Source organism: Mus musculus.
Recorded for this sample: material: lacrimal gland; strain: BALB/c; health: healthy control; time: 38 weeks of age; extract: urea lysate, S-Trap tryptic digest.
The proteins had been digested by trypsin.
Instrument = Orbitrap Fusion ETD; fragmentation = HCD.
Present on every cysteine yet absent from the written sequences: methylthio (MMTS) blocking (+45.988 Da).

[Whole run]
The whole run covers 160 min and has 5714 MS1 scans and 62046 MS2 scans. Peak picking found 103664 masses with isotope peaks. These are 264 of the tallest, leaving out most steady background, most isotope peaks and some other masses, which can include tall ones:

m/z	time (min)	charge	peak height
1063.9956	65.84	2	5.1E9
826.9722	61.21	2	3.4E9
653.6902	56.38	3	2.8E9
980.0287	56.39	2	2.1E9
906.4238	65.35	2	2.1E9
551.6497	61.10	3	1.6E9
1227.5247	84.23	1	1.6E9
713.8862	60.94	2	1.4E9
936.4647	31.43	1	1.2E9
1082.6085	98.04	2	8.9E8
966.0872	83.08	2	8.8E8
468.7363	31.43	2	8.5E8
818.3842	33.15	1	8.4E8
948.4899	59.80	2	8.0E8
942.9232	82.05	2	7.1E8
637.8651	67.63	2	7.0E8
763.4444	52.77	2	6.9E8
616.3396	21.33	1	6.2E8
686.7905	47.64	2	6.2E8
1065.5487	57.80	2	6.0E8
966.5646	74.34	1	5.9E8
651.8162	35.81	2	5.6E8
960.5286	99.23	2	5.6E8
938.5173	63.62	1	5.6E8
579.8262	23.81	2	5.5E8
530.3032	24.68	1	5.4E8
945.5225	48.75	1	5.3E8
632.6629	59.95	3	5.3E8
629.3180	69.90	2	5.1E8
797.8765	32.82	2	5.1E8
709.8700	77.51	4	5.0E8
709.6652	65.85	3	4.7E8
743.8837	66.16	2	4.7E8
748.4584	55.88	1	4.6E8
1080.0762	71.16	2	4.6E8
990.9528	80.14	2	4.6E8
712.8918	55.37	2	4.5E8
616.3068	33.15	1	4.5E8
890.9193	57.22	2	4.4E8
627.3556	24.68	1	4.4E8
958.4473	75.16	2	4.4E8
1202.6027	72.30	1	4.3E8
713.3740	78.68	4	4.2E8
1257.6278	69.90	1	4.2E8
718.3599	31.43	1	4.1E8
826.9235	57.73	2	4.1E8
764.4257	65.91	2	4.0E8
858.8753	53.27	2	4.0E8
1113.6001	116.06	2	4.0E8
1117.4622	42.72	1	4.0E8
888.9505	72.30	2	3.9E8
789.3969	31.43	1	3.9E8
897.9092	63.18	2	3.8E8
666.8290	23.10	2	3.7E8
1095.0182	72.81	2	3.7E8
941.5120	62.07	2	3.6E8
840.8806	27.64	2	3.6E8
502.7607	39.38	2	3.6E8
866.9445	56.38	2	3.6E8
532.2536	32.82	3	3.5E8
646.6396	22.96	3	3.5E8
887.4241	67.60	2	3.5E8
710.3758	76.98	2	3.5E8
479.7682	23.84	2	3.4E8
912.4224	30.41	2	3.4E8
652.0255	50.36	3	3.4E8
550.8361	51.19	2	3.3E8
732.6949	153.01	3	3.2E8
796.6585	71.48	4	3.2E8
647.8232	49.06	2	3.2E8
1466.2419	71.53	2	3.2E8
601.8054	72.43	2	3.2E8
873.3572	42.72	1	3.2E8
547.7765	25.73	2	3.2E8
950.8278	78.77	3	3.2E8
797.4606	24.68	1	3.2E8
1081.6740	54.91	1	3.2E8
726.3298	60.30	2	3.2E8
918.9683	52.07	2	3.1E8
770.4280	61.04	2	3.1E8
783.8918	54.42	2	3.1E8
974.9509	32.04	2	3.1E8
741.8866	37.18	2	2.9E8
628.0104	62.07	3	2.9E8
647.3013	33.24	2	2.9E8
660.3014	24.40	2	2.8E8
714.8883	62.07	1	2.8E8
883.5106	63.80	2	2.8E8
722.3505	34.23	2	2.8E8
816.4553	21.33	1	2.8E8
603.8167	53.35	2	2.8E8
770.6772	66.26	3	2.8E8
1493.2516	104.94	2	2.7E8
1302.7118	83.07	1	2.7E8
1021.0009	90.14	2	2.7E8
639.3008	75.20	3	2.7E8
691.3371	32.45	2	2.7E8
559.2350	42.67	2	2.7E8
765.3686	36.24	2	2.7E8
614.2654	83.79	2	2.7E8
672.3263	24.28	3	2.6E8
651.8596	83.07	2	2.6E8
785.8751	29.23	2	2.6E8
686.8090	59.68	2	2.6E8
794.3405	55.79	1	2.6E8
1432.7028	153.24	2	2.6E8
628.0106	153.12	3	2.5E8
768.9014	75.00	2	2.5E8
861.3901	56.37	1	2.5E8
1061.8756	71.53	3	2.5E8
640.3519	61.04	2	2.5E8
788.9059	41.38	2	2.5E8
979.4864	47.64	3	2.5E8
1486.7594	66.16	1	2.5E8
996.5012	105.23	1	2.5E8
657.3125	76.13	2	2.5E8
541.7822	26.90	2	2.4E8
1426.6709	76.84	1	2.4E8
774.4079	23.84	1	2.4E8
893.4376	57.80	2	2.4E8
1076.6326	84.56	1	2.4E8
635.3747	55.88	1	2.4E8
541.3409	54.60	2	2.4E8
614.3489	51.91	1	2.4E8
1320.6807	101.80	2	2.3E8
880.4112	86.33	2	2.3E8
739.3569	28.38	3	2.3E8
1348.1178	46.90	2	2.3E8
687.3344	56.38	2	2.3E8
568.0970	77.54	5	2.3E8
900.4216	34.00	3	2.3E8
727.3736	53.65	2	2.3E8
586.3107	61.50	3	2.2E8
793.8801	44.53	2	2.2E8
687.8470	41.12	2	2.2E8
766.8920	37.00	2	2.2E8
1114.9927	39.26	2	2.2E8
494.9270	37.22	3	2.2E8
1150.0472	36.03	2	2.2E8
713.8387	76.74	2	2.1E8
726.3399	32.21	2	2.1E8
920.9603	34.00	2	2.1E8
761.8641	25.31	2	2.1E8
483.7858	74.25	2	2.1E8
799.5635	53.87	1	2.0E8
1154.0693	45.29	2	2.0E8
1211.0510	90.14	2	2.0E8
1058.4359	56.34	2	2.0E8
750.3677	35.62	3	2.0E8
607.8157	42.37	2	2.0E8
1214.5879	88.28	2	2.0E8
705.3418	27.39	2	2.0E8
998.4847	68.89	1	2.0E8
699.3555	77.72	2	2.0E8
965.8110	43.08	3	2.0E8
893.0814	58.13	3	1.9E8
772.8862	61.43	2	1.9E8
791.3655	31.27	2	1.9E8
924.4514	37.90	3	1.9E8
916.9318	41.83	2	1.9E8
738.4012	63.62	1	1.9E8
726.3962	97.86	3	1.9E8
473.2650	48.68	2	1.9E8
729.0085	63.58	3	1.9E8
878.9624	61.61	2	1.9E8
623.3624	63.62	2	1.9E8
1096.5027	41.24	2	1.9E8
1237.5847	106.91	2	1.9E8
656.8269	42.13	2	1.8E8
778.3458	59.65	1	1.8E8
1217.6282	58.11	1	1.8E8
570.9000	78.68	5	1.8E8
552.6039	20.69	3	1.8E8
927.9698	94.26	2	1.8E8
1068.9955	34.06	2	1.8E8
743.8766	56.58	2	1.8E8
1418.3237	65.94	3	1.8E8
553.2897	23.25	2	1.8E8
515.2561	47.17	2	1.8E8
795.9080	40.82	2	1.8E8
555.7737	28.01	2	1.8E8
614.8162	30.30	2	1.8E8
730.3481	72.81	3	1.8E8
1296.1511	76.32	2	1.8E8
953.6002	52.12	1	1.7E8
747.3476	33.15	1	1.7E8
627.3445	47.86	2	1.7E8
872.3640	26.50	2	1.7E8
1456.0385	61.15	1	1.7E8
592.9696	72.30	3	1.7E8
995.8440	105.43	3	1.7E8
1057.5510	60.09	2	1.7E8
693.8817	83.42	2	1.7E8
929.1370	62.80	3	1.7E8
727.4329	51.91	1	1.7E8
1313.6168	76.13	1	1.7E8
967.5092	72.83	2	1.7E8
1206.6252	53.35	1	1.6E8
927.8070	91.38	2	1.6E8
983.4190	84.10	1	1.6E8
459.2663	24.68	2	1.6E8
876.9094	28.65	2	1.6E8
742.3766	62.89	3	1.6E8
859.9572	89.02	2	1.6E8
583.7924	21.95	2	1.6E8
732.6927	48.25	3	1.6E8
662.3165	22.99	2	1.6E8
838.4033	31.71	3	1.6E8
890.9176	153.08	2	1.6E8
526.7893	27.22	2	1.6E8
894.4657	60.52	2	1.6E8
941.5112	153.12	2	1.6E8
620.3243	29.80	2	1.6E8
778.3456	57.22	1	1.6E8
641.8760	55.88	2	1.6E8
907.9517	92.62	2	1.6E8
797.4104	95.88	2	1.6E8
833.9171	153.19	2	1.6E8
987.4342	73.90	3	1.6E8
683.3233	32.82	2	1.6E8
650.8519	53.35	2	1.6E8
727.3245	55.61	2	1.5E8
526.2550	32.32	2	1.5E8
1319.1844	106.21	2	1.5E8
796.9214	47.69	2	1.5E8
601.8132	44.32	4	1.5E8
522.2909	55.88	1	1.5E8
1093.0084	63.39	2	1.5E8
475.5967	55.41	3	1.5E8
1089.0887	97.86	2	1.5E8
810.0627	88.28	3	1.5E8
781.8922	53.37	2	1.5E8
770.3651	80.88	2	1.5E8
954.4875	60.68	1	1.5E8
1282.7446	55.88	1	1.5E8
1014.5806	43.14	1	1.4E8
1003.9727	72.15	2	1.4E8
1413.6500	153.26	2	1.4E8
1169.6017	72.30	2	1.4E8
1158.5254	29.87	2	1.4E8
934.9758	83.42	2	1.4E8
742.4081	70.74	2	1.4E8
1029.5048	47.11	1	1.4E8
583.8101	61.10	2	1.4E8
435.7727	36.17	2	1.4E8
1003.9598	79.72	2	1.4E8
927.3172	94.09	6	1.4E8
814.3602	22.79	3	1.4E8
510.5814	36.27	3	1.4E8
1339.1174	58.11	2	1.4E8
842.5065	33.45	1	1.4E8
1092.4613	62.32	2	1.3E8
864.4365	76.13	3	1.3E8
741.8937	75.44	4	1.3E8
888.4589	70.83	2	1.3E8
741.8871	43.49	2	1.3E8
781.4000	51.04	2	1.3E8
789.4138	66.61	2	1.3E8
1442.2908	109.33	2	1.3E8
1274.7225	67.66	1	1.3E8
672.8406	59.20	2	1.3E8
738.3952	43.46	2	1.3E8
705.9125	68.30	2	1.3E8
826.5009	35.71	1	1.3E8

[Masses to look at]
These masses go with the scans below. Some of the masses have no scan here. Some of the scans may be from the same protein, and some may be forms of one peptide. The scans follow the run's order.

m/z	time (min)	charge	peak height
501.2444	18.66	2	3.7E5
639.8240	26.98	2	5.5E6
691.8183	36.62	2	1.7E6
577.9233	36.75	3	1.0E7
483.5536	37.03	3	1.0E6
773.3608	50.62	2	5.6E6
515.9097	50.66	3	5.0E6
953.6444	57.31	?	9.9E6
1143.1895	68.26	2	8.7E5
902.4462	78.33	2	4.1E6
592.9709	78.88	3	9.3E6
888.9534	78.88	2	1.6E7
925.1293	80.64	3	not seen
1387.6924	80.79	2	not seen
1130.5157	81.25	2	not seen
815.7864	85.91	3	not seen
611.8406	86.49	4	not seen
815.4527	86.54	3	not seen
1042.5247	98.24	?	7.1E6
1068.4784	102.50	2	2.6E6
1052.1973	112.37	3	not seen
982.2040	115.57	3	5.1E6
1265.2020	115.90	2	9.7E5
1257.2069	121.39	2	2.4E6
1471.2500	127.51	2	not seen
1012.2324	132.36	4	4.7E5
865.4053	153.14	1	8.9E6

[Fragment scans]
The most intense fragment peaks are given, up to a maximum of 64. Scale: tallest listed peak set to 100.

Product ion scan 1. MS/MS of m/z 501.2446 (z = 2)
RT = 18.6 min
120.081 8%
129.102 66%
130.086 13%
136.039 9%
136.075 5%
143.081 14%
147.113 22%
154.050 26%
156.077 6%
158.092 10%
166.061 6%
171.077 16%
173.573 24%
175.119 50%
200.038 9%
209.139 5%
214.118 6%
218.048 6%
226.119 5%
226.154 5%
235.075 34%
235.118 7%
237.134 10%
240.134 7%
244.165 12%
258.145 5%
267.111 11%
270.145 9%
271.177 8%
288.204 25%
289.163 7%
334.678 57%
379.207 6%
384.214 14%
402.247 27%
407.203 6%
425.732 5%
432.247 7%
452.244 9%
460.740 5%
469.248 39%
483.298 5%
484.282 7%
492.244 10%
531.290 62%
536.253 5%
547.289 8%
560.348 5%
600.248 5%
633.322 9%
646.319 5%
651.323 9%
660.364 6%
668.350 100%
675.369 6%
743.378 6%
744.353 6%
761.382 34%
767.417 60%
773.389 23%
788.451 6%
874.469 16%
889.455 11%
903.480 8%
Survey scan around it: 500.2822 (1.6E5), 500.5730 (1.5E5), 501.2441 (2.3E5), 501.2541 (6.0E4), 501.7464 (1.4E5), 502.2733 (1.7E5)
Best match: SM(+15.99)VHELNR
ID confidence: very high
Could also be: nothing close
From: Protein transport protein Sec61 subunit alpha isoform 1 (Sec61a1, P61620) (or a close relative)
Matched peaks:
158.09 y1-NH3
171.08 b2-CH4SO
175.12 y1
209.14 internal-VH-CO
235.08 b2
237.13 internal-VH
267.11 internal-HE
270.15 b3-CH4SO
289.16 y2
334.68 y5++
384.21 y6++
402.25 y3
407.20 b4-CH4SO
469.25 p-CH4SO++
492.24 p-H2O++
531.29 y4
600.25 b5
651.32 y5-NH3
668.35 y5
767.42 y6

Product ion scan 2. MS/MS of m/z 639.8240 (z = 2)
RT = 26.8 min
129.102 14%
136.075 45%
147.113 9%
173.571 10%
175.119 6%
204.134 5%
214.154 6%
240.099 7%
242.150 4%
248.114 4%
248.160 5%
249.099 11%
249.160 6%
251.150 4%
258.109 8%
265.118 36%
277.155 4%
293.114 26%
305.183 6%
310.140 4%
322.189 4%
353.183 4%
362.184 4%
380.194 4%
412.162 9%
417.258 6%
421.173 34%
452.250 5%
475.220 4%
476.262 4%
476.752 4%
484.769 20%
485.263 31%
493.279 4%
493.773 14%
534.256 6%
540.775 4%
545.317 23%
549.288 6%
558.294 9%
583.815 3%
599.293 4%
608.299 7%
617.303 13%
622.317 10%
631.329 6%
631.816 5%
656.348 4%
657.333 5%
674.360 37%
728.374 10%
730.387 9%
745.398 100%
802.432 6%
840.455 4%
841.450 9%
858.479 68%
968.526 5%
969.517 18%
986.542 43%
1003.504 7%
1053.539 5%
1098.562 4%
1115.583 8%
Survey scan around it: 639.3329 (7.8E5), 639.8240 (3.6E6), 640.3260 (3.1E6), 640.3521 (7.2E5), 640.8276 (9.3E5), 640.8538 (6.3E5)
Best match: YEQLAEQNRK
ID confidence: very high
Could also be: nothing close
From: Keratin, type I cytoskeletal 10 (KRT10, P13645, Homo sapiens) (or a close relative), a common contaminant
Matched peaks:
129.10 y1-H2O
136.08 imm. Y
147.11 y1
214.15 internal-QL-CO
240.10 internal-EQ-H2O
242.15 internal-QL
258.11 internal-EQ
265.12 a2
293.11 b2
417.26 y3
421.17 b3
484.77 y8-H2O++
485.26 y8-NH3++
493.77 y8++
534.26 b4
545.32 y4
549.29 y9-H2O++
558.29 y9++
656.35 y5-H2O
657.33 y5-NH3
674.36 y5
728.37 y6-NH3
745.40 y6
841.45 y7-NH3
858.48 y7
968.53 y8-H2O
969.52 y8-NH3
986.54 y8
1098.56 y9-NH3
1115.58 y9

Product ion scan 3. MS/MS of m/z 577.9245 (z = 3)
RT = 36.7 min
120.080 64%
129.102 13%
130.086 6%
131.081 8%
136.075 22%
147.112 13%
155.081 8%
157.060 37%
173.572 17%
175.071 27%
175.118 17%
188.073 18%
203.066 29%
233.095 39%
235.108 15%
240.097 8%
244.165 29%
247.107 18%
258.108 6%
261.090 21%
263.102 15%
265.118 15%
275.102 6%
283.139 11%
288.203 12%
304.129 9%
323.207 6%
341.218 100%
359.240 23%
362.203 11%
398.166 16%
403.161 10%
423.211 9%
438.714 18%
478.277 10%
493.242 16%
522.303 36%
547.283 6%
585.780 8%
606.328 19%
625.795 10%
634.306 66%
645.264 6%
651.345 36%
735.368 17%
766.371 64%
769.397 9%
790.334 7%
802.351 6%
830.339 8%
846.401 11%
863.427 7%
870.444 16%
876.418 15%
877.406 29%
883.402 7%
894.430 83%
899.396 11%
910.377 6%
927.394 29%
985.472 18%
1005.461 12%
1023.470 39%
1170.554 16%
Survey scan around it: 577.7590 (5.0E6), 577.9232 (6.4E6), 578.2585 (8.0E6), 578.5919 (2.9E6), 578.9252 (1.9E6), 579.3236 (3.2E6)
Best match: SDFDPGQDTYQHPPK
ID confidence: very high
Could also be: nothing close
From: Aconitate hydratase, mitochondrial (Aco2, Q99KI0)
Matched peaks:
120.08 imm. F
129.10 y1-H2O
130.09 y1-NH3
136.08 imm. Y
147.11 y1
175.07 a2
203.07 b2
244.17 y2
283.14 internal-PGQ
323.21 y3-H2O
341.22 y3
398.17 internal-DPGQ
478.28 y4
493.24 y8++
585.78 y10++
625.80 y11-NH3++
634.31 y11++
769.40 y6
870.44 y7
985.47 y8
1170.55 y10
Apparently also in the isolation window: MEQDEYALR, charge 2, m/z 577.76; its peaks: y1 175.12, b2 261.09, y2 288.20, y3 359.24, y4 522.30, y5 651.35, y6 766.37, y7 894.43, y8 1023.47

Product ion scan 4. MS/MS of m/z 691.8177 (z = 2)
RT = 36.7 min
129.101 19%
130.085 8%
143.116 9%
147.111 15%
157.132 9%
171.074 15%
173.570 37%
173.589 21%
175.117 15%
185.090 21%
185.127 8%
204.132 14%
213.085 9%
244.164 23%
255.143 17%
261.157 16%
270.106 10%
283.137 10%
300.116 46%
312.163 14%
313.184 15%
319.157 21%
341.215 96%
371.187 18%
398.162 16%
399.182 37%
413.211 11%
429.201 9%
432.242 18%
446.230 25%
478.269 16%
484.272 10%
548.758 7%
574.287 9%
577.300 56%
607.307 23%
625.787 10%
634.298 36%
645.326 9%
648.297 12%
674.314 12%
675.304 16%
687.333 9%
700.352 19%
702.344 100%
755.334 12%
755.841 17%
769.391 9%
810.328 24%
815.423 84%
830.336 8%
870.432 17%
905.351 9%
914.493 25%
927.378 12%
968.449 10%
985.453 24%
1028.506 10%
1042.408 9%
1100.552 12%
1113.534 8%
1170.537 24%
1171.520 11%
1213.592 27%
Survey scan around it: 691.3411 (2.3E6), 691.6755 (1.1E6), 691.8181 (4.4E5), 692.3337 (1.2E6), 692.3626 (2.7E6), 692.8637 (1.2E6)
Against scan 3, this peptide measures about 349.13 Da lighter. Recurring here: that scan's y2, y3, y4, y6, y7, y8, y10 and y11++.
Best match: DPGQDTYQHPPK
ID confidence: very high
Could also be: nothing close
From: Aconitate hydratase, mitochondrial (Aco2, Q99KI0)
Matched peaks:
129.10 y1-H2O
130.09 y1-NH3
147.11 y1
185.09 a2
213.09 b2
244.16 y2
270.11 b3
283.14 internal-PGQ
341.22 y3
398.16 b4
478.27 y4
625.79 y11-NH3++
634.30 y11++
769.39 y6
870.43 y7
905.35 b8
985.45 y8
1042.41 b9
1113.53 y9
1170.54 y10

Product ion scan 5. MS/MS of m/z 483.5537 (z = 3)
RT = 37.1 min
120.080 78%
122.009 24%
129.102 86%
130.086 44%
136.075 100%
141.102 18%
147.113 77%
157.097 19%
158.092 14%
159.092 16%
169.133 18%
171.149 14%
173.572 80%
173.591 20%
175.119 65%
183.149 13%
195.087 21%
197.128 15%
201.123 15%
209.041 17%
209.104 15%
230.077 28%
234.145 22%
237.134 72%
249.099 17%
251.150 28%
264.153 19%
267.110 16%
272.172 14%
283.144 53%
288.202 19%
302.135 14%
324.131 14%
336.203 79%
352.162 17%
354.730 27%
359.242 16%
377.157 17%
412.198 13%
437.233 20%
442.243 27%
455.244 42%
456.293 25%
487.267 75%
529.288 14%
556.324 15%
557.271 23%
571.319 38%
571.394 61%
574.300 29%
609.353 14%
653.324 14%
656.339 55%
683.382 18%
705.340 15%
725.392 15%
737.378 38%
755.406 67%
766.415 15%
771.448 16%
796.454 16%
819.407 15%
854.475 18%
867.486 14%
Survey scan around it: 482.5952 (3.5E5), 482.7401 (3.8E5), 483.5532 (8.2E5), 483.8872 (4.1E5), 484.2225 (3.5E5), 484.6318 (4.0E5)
Best match: VGSCSDVVVDHASK
ID confidence: very high
Could also be: nothing close
From: Beta-1,4 N-acetylgalactosaminyltransferase 1 (B4galnt1, Q09200)
Matched peaks:
129.10 a2
130.09 y1-NH3
147.11 y1
157.10 b2
234.15 y2
302.14 internal-SDV
324.13 internal-DHA
352.16 internal-VDH
442.24 y4
557.27 y5
656.34 y6
755.41 y7
854.48 y8

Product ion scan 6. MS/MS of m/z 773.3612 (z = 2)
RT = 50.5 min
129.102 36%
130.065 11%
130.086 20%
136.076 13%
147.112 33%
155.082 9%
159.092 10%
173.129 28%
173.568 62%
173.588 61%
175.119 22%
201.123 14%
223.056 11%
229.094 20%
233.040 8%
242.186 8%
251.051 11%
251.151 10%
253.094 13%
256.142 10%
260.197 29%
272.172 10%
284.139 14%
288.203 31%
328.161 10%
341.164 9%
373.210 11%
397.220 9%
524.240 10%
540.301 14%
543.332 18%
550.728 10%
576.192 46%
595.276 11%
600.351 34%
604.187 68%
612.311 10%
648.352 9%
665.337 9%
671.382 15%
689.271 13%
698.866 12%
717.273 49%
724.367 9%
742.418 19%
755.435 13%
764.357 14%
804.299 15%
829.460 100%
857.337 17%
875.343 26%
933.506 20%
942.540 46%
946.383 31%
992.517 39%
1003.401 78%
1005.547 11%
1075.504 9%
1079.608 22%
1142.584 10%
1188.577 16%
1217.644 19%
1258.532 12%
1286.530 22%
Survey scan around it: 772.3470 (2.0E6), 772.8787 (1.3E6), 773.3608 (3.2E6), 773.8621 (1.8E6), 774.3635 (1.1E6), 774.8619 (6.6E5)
Best match: CTTDHISAAGPWLK
ID confidence: very high
Could also be: nothing close
From: Aconitate hydratase, mitochondrial (Aco2, Q99KI0)
Matched peaks:
129.10 y1-H2O
130.09 y1-NH3
147.11 y1
155.08 internal-GP
159.09 imm. W
173.13 internal-IS-CO
201.12 internal-IS
223.06 a2
233.04 b2-H2O
242.19 y2-H2O
251.05 b2
251.15 internal-HI
253.09 internal-DH
256.14 internal-PW-CO
260.20 y2
284.14 internal-PW
341.16 internal-GPW
540.30 y10++
543.33 y4
550.73 b11++
576.19 a5
600.35 y5
604.19 b5
648.35 y12++
671.38 y6
689.27 a6
698.87 y13++
717.27 b6
742.42 y7
764.36 p-H2O++
804.30 b7
829.46 y8
857.34 b8-H2O
875.34 b8
942.54 y9
946.38 b9
1003.40 b10
1079.61 y10
1258.53 a12
1286.53 b12

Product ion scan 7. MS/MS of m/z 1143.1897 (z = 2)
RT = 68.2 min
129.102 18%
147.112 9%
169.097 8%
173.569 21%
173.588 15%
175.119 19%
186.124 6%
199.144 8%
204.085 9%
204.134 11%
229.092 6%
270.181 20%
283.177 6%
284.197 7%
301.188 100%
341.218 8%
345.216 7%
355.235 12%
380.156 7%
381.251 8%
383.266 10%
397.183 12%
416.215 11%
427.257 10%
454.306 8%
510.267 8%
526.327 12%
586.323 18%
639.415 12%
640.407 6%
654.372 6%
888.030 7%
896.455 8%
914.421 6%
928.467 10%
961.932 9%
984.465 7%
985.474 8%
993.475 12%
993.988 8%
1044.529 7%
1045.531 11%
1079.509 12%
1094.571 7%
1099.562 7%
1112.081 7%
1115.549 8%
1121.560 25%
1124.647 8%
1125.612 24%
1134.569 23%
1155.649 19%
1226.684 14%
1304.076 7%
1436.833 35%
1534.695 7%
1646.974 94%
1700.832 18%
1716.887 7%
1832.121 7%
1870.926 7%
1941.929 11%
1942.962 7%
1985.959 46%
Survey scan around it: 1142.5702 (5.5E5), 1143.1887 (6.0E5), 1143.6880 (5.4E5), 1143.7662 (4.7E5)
Best match: VVALAGKPLPIAPSLAAAQQLTR
ID confidence: high
Could also be: nothing close
From: Polyamine-transporting ATPase 13A2 (Atp13a2, Q9CTG6)
Matched peaks:
175.12 y1
199.14 b2
270.18 b3
283.18 internal-GKP
284.20 internal-VAL
355.24 internal-VALA
383.27 b4
454.31 b5
639.42 b7
888.03 y17++
1155.65 y11
1226.68 y12
1436.83 y14
1646.97 y16

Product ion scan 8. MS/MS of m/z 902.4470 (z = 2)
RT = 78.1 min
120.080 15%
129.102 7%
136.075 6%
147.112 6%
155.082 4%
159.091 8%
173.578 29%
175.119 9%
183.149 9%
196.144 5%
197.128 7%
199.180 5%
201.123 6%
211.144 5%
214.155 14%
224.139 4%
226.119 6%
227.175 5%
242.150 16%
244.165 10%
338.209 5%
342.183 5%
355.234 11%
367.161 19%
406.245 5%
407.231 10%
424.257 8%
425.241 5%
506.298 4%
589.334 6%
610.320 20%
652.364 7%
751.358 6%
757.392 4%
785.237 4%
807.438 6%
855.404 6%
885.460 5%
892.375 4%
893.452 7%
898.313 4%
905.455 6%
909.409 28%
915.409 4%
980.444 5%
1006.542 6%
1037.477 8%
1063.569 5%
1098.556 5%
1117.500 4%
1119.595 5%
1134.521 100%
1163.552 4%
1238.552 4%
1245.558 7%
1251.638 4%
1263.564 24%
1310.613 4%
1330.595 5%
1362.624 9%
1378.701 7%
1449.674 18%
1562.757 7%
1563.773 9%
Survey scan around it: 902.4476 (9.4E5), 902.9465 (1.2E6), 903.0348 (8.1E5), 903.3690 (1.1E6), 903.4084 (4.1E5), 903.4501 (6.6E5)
Best match: QLLSVEPGAPGLGNCFR
ID confidence: very high
Could also be: nothing close
From: Beta-1,4 N-acetylgalactosaminyltransferase 1 (B4galnt1, Q09200)
Matched peaks:
120.08 imm. F
155.08 internal-PG
175.12 y1
199.18 internal-LL-CO
201.12 internal-LS
214.16 a2
224.14 b2-H2O
226.12 internal-PGA
227.18 internal-LL
242.15 b2
338.21 b3-NH3
355.23 b3
424.26 b4-H2O
425.24 b4-NH3
652.36 b6-H2O
807.44 b8-NH3
892.38 y8-NH3
893.45 p-H2O++
909.41 y8
980.44 y9
1037.48 y10
1117.50 y11-NH3
1134.52 y11
1245.56 y12-H2O
1263.56 y12
1362.62 y13
1449.67 y14
1562.76 y15
1563.77 y15 isotope

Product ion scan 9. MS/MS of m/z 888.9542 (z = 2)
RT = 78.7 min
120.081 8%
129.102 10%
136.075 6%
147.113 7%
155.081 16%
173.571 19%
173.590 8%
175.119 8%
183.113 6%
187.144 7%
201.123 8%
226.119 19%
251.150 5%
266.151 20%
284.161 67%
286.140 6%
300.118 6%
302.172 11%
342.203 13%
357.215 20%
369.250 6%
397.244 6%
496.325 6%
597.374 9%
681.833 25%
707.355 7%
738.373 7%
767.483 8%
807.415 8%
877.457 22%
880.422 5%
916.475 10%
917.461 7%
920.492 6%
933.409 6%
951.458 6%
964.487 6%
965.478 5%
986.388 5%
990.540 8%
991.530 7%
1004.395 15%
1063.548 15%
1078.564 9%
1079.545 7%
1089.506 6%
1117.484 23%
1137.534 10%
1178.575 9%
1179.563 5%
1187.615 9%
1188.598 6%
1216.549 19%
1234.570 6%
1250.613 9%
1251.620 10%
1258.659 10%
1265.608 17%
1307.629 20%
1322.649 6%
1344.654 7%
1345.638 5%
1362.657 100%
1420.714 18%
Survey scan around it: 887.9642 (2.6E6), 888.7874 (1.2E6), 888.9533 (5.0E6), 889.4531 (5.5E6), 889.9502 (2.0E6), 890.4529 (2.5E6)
Best match: LSTLPSDFCGLTHLVK
ID confidence: very high
Could also be: nothing close
From: Leucine-rich repeat-containing protein 59 (Lrrc59, Q922Q8)
Matched peaks:
120.08 imm. F
129.10 y1-H2O
147.11 y1
183.11 b2-H2O
201.12 b2
251.15 internal-HL
284.16 b3-H2O
300.12 internal-PSD
302.17 b3
397.24 b4-H2O
496.33 y4
597.37 y5
681.83 y12++
738.37 y13++
767.48 y7
916.48 y8
1063.55 y9
1178.58 y10
1265.61 y11
1344.65 y12-H2O
1345.64 y12-NH3
1362.66 y12

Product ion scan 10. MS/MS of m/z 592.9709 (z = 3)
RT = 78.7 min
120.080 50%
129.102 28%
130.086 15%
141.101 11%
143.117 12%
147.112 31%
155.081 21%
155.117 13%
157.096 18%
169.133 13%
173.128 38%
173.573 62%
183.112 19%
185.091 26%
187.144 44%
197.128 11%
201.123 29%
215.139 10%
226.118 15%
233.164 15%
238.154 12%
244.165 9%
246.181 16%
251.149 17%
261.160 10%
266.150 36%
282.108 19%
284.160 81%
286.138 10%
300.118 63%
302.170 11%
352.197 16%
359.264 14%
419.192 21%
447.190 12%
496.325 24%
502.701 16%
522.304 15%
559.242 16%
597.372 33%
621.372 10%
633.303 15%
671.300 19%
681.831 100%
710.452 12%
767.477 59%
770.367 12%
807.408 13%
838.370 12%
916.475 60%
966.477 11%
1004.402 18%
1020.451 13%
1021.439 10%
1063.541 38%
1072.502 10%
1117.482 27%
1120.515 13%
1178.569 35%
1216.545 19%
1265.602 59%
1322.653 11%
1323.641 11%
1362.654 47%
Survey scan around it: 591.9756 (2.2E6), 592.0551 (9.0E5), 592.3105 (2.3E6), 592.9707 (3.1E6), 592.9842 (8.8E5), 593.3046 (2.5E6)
Same neutral mass as scan 9, in a different charge state and at about the same time. The peaks in common include that scan's y5, y7, y8, y9, y10, y11, y12 and y12++.
Best match: LSTLPSDFCGLTHLVK
ID confidence: very high
Could also be: nothing close
From: Leucine-rich repeat-containing protein 59 (Lrrc59, Q922Q8)
Matched peaks:
120.08 imm. F
129.10 y1-H2O
130.09 y1-NH3
147.11 y1
157.10 internal-PS-CO
173.13 a2
183.11 b2-H2O
185.09 internal-PS
187.14 internal-TL-CO
197.13 internal-TL-H2O
201.12 b2
215.14 internal-TL
246.18 y2
251.15 internal-HL
282.11 internal-PSD-H2O
284.16 b3-H2O
300.12 internal-PSD
302.17 b3
352.20 internal-LTH
359.26 y3
447.19 internal-PSDF
496.33 y4
597.37 y5
633.30 y11++
681.83 y12++
710.45 y6
767.48 y7
916.48 y8
1063.54 y9
1178.57 y10
1265.60 y11
1362.65 y12

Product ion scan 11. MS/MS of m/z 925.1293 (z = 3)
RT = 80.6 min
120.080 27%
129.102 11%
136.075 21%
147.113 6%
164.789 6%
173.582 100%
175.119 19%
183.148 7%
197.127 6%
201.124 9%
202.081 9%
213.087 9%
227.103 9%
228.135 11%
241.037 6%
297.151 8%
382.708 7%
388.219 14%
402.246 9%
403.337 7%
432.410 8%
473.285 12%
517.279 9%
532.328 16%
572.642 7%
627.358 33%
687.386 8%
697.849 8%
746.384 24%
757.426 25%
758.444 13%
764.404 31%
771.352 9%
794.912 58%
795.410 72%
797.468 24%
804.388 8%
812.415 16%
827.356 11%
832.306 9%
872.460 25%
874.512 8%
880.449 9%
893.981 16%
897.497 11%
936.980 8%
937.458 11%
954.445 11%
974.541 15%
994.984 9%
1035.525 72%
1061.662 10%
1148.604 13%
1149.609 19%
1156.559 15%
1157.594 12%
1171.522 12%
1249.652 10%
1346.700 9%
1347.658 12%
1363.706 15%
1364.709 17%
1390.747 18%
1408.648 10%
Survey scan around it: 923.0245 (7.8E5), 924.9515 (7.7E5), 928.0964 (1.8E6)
Best match: VTGLHQQPLCTSVNTIYDNAVQGLR
ID confidence: high
Could also be: nothing close
From: Leucine-rich repeat-containing protein 59 (Lrrc59, Q922Q8)
Matched peaks:
136.08 imm. Y
175.12 y1
201.12 b2
382.71 b7++
473.29 y4
746.38 b7-H2O
757.43 y7
764.40 b7
804.39 b15-H2O++
872.46 y8
974.54 b9
1035.53 y9
1148.60 y10
1249.65 y11
1363.71 y12
1364.71 y12 isotope

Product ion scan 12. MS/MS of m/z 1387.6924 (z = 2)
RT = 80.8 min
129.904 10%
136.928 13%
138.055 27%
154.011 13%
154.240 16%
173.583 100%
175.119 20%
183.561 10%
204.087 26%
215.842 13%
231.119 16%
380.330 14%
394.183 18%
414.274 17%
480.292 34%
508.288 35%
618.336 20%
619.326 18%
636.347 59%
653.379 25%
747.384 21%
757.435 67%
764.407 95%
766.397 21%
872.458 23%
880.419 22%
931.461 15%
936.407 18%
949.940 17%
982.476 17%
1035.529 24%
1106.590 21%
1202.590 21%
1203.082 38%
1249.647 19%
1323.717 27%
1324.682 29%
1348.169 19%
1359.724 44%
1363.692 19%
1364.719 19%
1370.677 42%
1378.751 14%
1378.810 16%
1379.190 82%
Best match: VTGLHQQPLCTSVNTIYDNAVQGLR picked at isotope +1
ID confidence: high
Could also be: nothing close
From: Leucine-rich repeat-containing protein 59 (Lrrc59, Q922Q8)
Matched peaks:
175.12 y1
394.18 internal-HQQ
480.29 a5
508.29 b5
618.34 b6-H2O
619.33 b6-NH3
636.35 b6
747.38 b7-NH3
757.44 y7
764.41 b7
766.40 y14-H2O++
872.46 y8
1035.53 y9
1249.65 y11
1363.69 y12

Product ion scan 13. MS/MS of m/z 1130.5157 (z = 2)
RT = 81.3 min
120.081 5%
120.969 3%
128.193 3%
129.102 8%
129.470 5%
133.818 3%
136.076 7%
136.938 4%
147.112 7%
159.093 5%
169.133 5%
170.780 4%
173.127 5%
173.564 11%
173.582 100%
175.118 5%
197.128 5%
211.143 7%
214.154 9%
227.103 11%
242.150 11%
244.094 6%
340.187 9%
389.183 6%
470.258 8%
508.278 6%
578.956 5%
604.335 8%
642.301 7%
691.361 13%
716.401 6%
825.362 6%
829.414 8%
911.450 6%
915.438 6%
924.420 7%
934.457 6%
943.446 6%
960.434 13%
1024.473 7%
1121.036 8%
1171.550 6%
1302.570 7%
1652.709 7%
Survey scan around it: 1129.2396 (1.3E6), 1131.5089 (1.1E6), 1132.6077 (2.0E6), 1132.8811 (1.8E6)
Best match: QLLDQGSSQCYDALSSELQK picked at isotope +1
ID confidence: high
Could also be: nothing close
From: Dihydroxyacetone phosphate acyltransferase (Gnpat, P98192)
Matched peaks:
129.10 y1-H2O
136.08 imm. Y
147.11 y1
214.15 a2
242.15 b2
470.26 b4
604.34 y5
691.36 y6
829.41 b8
1302.57 y11

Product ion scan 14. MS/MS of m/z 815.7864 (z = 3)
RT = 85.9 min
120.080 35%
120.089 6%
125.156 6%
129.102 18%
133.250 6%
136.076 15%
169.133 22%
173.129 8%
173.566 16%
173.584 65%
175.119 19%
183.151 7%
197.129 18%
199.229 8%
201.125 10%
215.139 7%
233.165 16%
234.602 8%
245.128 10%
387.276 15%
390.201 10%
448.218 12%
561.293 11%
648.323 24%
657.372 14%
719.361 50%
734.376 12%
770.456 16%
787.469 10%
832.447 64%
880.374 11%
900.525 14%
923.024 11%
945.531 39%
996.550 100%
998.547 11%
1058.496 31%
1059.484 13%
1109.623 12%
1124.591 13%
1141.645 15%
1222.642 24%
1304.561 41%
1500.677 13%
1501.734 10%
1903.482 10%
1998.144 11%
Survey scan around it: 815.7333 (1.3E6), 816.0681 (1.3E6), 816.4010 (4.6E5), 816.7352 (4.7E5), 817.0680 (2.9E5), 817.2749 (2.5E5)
Best match: FLEVIKPFCVILPEIQKPER picked at isotope +1
ID confidence: high
Could also be: nothing close
From: Protein transport protein Sec61 subunit alpha isoform 1 (Sec61a1, P61620)
Matched peaks:
120.08 imm. F
175.12 y1
233.17 a2
390.20 b3
657.37 y5
719.36 internal-PFCVIL
770.46 y6
996.55 y8
1109.62 y9
1222.64 b10

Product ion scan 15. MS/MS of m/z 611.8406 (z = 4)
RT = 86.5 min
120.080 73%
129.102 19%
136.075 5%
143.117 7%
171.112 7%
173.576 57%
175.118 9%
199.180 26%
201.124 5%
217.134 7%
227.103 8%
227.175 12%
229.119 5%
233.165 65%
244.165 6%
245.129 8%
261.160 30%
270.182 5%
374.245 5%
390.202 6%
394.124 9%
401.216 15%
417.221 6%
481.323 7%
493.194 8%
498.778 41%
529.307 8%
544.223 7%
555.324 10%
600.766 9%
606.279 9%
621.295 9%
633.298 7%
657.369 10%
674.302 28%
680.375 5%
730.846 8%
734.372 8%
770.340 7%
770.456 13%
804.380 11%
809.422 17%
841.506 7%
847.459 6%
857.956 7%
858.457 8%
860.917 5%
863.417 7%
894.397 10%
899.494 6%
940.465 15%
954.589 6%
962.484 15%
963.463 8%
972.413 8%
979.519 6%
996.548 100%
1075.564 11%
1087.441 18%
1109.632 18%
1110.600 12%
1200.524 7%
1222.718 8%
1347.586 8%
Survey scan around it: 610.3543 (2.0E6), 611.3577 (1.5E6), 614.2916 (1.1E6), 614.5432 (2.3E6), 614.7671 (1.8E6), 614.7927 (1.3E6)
Best match: FLEVIKPFCVILPEIQKPER
ID confidence: very high
Could also be: nothing close
From: Protein transport protein Sec61 subunit alpha isoform 1 (Sec61a1, P61620)
Matched peaks:
120.08 imm. F
175.12 y1
199.18 internal-IL-CO
201.12 internal-EV-CO
217.13 internal-PF-CO
227.10 internal-PE
227.18 internal-IL
229.12 internal-EV
233.17 a2
245.13 internal-PF
261.16 b2
390.20 b3
394.12 internal-PFC
401.22 y3
493.19 internal-PFCV
498.78 y8++
529.31 y4
555.32 y9++
606.28 internal-PFCVI
657.37 y5
770.46 y6
809.42 y13++
857.96 y14++
858.46 y14++ isotope
899.49 y7
979.52 y8-NH3
996.55 y8
1109.63 y9
1222.72 y10

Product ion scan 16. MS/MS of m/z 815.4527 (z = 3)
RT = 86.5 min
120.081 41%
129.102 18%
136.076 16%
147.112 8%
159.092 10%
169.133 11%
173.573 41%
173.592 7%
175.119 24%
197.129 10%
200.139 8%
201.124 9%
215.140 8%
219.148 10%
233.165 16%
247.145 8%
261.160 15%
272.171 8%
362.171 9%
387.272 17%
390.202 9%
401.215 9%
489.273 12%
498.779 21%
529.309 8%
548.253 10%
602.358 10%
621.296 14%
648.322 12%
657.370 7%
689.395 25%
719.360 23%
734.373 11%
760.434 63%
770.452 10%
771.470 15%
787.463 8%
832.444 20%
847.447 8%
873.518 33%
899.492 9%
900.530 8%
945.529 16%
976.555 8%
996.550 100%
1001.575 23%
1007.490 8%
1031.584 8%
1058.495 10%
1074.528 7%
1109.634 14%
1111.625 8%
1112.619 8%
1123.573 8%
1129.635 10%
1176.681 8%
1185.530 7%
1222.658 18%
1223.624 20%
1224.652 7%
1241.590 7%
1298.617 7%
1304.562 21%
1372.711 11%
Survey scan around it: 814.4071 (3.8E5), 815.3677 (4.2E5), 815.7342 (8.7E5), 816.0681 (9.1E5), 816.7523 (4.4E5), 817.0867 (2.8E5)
Same neutral mass as scan 15, in a different charge state and at about the same time. Recurring here: scan 15's y3, y4, y5, y6, y7, y8, y8++ and y9.
Best match: FLEVIKPFCVILPEIQKPER
ID confidence: very high
Could also be: nothing close
From: Protein transport protein Sec61 subunit alpha isoform 1 (Sec61a1, P61620)
Matched peaks:
120.08 imm. F
175.12 y1
233.17 a2
261.16 b2
390.20 b3
401.22 y3
489.27 b4
498.78 y8++
529.31 y4
602.36 b5
657.37 y5
719.36 internal-PFCVIL
770.45 y6
899.49 y7
996.55 y8
1109.63 y9
1123.57 b9
Apparently also in the isolation window: VFDWIDANLNEQQIASNTLVR, charge 3, m/z 816.08; its peaks: b2 247.15, b3 362.17, y3 387.27, b4 548.25, y6 689.40, y7 760.43, y8 873.52, y9 1001.58, b9 1074.53, y10 1129.64

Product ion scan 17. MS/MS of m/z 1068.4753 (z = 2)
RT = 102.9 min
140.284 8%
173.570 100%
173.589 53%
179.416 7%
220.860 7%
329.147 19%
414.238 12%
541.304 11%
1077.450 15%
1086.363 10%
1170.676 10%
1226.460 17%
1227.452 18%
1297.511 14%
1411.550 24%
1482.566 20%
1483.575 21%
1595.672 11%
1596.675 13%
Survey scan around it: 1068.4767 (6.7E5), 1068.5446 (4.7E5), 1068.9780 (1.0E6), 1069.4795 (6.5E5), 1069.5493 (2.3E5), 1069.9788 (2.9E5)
Best match: DVGGIVLANACGPCIGQWDR
ID confidence: high
Could also be: nothing close
From: Aconitate hydratase, mitochondrial (Aco2, Q99KI0)
Matched peaks:
329.15 b4
541.30 b6
1077.45 y9
1226.46 y10
1297.51 y11
1411.55 y12
1482.57 y13
1483.58 y13 isotope
1595.67 y14
1596.68 y14 isotope

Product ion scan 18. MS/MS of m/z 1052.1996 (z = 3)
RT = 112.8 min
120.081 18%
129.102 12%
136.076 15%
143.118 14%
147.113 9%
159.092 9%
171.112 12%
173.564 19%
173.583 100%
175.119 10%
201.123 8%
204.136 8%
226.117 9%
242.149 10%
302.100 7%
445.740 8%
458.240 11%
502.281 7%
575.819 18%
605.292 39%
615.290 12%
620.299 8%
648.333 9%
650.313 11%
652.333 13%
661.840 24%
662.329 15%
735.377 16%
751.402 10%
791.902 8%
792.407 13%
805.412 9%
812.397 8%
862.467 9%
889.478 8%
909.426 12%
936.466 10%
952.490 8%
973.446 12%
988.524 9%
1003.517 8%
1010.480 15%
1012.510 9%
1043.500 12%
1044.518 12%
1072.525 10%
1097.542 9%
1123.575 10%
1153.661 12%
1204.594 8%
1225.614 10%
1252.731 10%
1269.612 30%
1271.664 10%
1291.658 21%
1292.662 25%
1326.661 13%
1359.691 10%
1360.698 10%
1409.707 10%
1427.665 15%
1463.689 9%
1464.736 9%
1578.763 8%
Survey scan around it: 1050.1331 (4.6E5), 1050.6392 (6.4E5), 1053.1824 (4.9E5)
Best match: unidentified

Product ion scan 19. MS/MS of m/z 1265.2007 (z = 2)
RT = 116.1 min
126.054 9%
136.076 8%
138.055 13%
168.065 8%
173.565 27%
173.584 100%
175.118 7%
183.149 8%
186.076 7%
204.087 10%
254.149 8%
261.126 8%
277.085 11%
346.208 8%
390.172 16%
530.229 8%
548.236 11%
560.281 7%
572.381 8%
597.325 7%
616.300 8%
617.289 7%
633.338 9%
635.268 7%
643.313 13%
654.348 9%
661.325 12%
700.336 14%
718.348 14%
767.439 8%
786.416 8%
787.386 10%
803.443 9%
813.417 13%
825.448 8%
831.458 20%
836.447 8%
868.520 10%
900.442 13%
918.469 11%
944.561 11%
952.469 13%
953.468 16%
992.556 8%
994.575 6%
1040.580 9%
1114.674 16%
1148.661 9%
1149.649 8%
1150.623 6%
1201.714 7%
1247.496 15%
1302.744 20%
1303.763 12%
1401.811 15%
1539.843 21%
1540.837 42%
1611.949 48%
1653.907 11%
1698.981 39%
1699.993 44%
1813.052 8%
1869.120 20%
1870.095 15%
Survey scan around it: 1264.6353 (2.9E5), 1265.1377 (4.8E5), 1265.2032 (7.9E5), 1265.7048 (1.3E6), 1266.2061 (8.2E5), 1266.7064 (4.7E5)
Best match: GTLM(+15.99)ELGISPIVTSGLIMQLLAGAK
ID confidence: very high
Could also be: nothing close
From: Protein transport protein Sec61 subunit alpha isoform 1 (Sec61a1, P61620) (or a close relative)
Matched peaks:
254.15 b3-H2O
346.21 y4
390.17 internal-LM(+15.99)E
530.23 b5-H2O
548.24 b5
572.38 y6
597.33 b6-CH4SO
643.31 b6-H2O
654.35 b7-CH4SO
661.33 b6
700.34 b7-H2O
718.35 b7
813.42 b8-H2O
900.44 b9-H2O
918.47 b9
944.56 y9
1114.67 y11
1201.71 y12
1302.74 y13
1401.81 y14
1611.95 y16
1698.98 y17
1699.99 y17 isotope
1869.12 y19

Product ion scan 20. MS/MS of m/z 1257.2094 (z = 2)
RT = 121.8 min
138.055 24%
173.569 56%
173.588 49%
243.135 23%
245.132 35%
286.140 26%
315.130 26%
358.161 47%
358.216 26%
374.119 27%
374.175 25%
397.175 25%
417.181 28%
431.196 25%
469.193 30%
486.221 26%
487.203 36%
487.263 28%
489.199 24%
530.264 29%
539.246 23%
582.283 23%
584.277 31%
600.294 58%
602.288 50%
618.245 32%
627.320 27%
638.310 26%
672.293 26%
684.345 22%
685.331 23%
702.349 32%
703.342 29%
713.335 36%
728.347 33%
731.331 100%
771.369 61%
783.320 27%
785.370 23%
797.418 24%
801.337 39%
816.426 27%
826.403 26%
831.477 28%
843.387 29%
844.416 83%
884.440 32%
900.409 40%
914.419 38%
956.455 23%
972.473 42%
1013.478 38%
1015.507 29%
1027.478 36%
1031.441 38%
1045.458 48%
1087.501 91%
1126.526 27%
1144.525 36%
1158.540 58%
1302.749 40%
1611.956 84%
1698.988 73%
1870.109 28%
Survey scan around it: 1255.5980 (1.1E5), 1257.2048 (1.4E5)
Compared with scan 19, this peptide measures about 15.98 Da lighter. The peaks in common include that scan's y13, y16 and y17. Moved by the same mass: that scan's b7 to 702.35.
Best match: GTLMELGISPIVTSGLIMQLLAGAK
ID confidence: low
Could also be: nothing close
From: Protein transport protein Sec61 subunit alpha isoform 1 (Sec61a1, P61620) (or a close relative), if the peptide is right
Matched peaks:
627.32 b6-H2O
684.35 b7-H2O
702.35 b7
797.42 b8-H2O
831.48 y8
1302.75 y13
1611.96 y16
1698.99 y17

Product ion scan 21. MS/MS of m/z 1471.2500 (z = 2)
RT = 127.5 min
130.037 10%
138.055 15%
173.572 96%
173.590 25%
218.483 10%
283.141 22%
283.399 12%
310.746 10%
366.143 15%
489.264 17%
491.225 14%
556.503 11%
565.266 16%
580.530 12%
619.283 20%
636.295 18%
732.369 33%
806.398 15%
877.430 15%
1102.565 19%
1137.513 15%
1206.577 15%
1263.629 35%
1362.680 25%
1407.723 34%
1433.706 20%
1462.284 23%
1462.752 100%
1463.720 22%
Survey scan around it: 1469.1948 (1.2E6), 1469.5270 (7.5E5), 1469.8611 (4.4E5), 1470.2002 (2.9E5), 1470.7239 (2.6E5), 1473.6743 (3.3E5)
Best match: QPPGQQLEEFLQLAVGTVEAGLASESSR
ID confidence: high
Could also be: nothing close
From: MMS19 nucleotide excision repair protein homolog (Mms19, Q9D071)
Matched peaks:
283.14 internal-PGQ
491.23 b5-NH3
565.27 y5
619.28 b6-NH3
636.30 y6
732.37 b7-NH3
806.40 y8
877.43 y9
1137.51 b10-NH3
1206.58 y12
1263.63 y13
1362.68 y14
1433.71 y15
1462.75 p-NH3++

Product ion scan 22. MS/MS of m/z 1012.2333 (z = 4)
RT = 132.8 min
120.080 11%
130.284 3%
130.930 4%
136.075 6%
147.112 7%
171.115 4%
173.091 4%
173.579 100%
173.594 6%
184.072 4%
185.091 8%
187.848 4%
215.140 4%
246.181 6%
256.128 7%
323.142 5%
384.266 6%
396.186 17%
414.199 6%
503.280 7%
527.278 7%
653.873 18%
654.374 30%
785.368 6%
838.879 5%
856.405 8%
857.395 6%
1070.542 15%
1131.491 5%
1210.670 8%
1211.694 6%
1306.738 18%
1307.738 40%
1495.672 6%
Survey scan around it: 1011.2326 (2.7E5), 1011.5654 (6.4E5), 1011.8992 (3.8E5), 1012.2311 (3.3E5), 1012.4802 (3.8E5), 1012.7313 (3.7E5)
Best match: (+42.01)-AAATGLEEAVAPMGALCGLVQDFVMGQQEGPADQVAADVK
ID confidence: high
Could also be: nothing close
From: MMS19 nucleotide excision repair protein homolog (Mms19, Q9D071)
Matched peaks:
120.08 imm. F
147.11 y1
185.09 b2
246.18 y2
256.13 b3
396.19 b5-H2O
414.20 b5
503.28 y5
527.28 b6
785.37 b8
856.41 b9
1070.54 y11

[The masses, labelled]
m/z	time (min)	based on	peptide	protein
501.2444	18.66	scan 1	SM(+15.99)VHELNR	Sec61a1 (or a close relative)
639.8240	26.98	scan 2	YEQLAEQNRK	KRT10 of Homo sapiens (or a close relative), a contaminant
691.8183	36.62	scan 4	DPGQDTYQHPPK	Aco2
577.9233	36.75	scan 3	SDFDPGQDTYQHPPK	Aco2
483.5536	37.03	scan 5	VGSCSDVVVDHASK	B4galnt1
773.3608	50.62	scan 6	CTTDHISAAGPWLK	Aco2
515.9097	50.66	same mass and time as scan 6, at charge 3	CTTDHISAAGPWLK	Aco2
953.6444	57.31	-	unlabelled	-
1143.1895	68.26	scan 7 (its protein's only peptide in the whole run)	VVALAGKPLPIAPSLAAAQQLTR	Atp13a2 (rests on one peptide)
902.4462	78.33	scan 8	QLLSVEPGAPGLGNCFR	B4galnt1
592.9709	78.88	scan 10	LSTLPSDFCGLTHLVK	Lrrc59
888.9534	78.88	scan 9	LSTLPSDFCGLTHLVK	Lrrc59
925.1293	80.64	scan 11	VTGLHQQPLCTSVNTIYDNAVQGLR	Lrrc59
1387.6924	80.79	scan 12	VTGLHQQPLCTSVNTIYDNAVQGLR picked at isotope +1	Lrrc59
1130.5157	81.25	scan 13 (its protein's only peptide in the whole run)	QLLDQGSSQCYDALSSELQK picked at isotope +1	Gnpat (rests on one peptide)
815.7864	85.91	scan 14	FLEVIKPFCVILPEIQKPER picked at isotope +1	Sec61a1
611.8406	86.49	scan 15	FLEVIKPFCVILPEIQKPER	Sec61a1
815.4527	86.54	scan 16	FLEVIKPFCVILPEIQKPER	Sec61a1
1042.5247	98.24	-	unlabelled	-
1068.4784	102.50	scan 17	DVGGIVLANACGPCIGQWDR	Aco2
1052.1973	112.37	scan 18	unlabelled	-
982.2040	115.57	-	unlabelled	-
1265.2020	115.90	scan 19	GTLM(+15.99)ELGISPIVTSGLIMQLLAGAK	Sec61a1 (or a close relative)
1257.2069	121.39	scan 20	GTLMELGISPIVTSGLIMQLLAGAK (uncertain)	Sec61a1 (or a close relative), if the peptide is right
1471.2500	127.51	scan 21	QPPGQQLEEFLQLAVGTVEAGLASESSR	Mms19
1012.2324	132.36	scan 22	(+42.01)-AAATGLEEAVAPMGALCGLVQDFVMGQQEGPADQVAADVK	Mms19
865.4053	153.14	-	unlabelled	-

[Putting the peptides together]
- Scans 1, 14, 15, 16 and 19: 3 peptides of Protein transport protein Sec61 subunit alpha isoform 1 (Sec61a1, P61620). These scans cover residues 5-24, 74-98 and 408-415 of its 476 residues. 2 of the peptides could also come from a close relative. Scan 20 may belong here too.
- Scans 3, 4, 6 and 17: 4 peptides of Aconitate hydratase, mitochondrial (Aco2, Q99KI0). These scans cover residues 438-457, 535-549 and 592-605 of its 780 residues.
- Scans 5 and 8: 2 peptides of Beta-1,4 N-acetylgalactosaminyltransferase 1 (B4galnt1, Q09200). These scans cover residues 398-414 and 473-486 of its 533 residues.
- Scans 9, 10, 11 and 12: 2 peptides of Leucine-rich repeat-containing protein 59 (Lrrc59, Q922Q8). These scans cover residues 51-66 and 268-292 of its 307 residues.
- Scans 21 and 22: 2 peptides of MMS19 nucleotide excision repair protein homolog (Mms19, Q9D071). These scans cover residues 2-41 and 769-796 of its 1031 residues.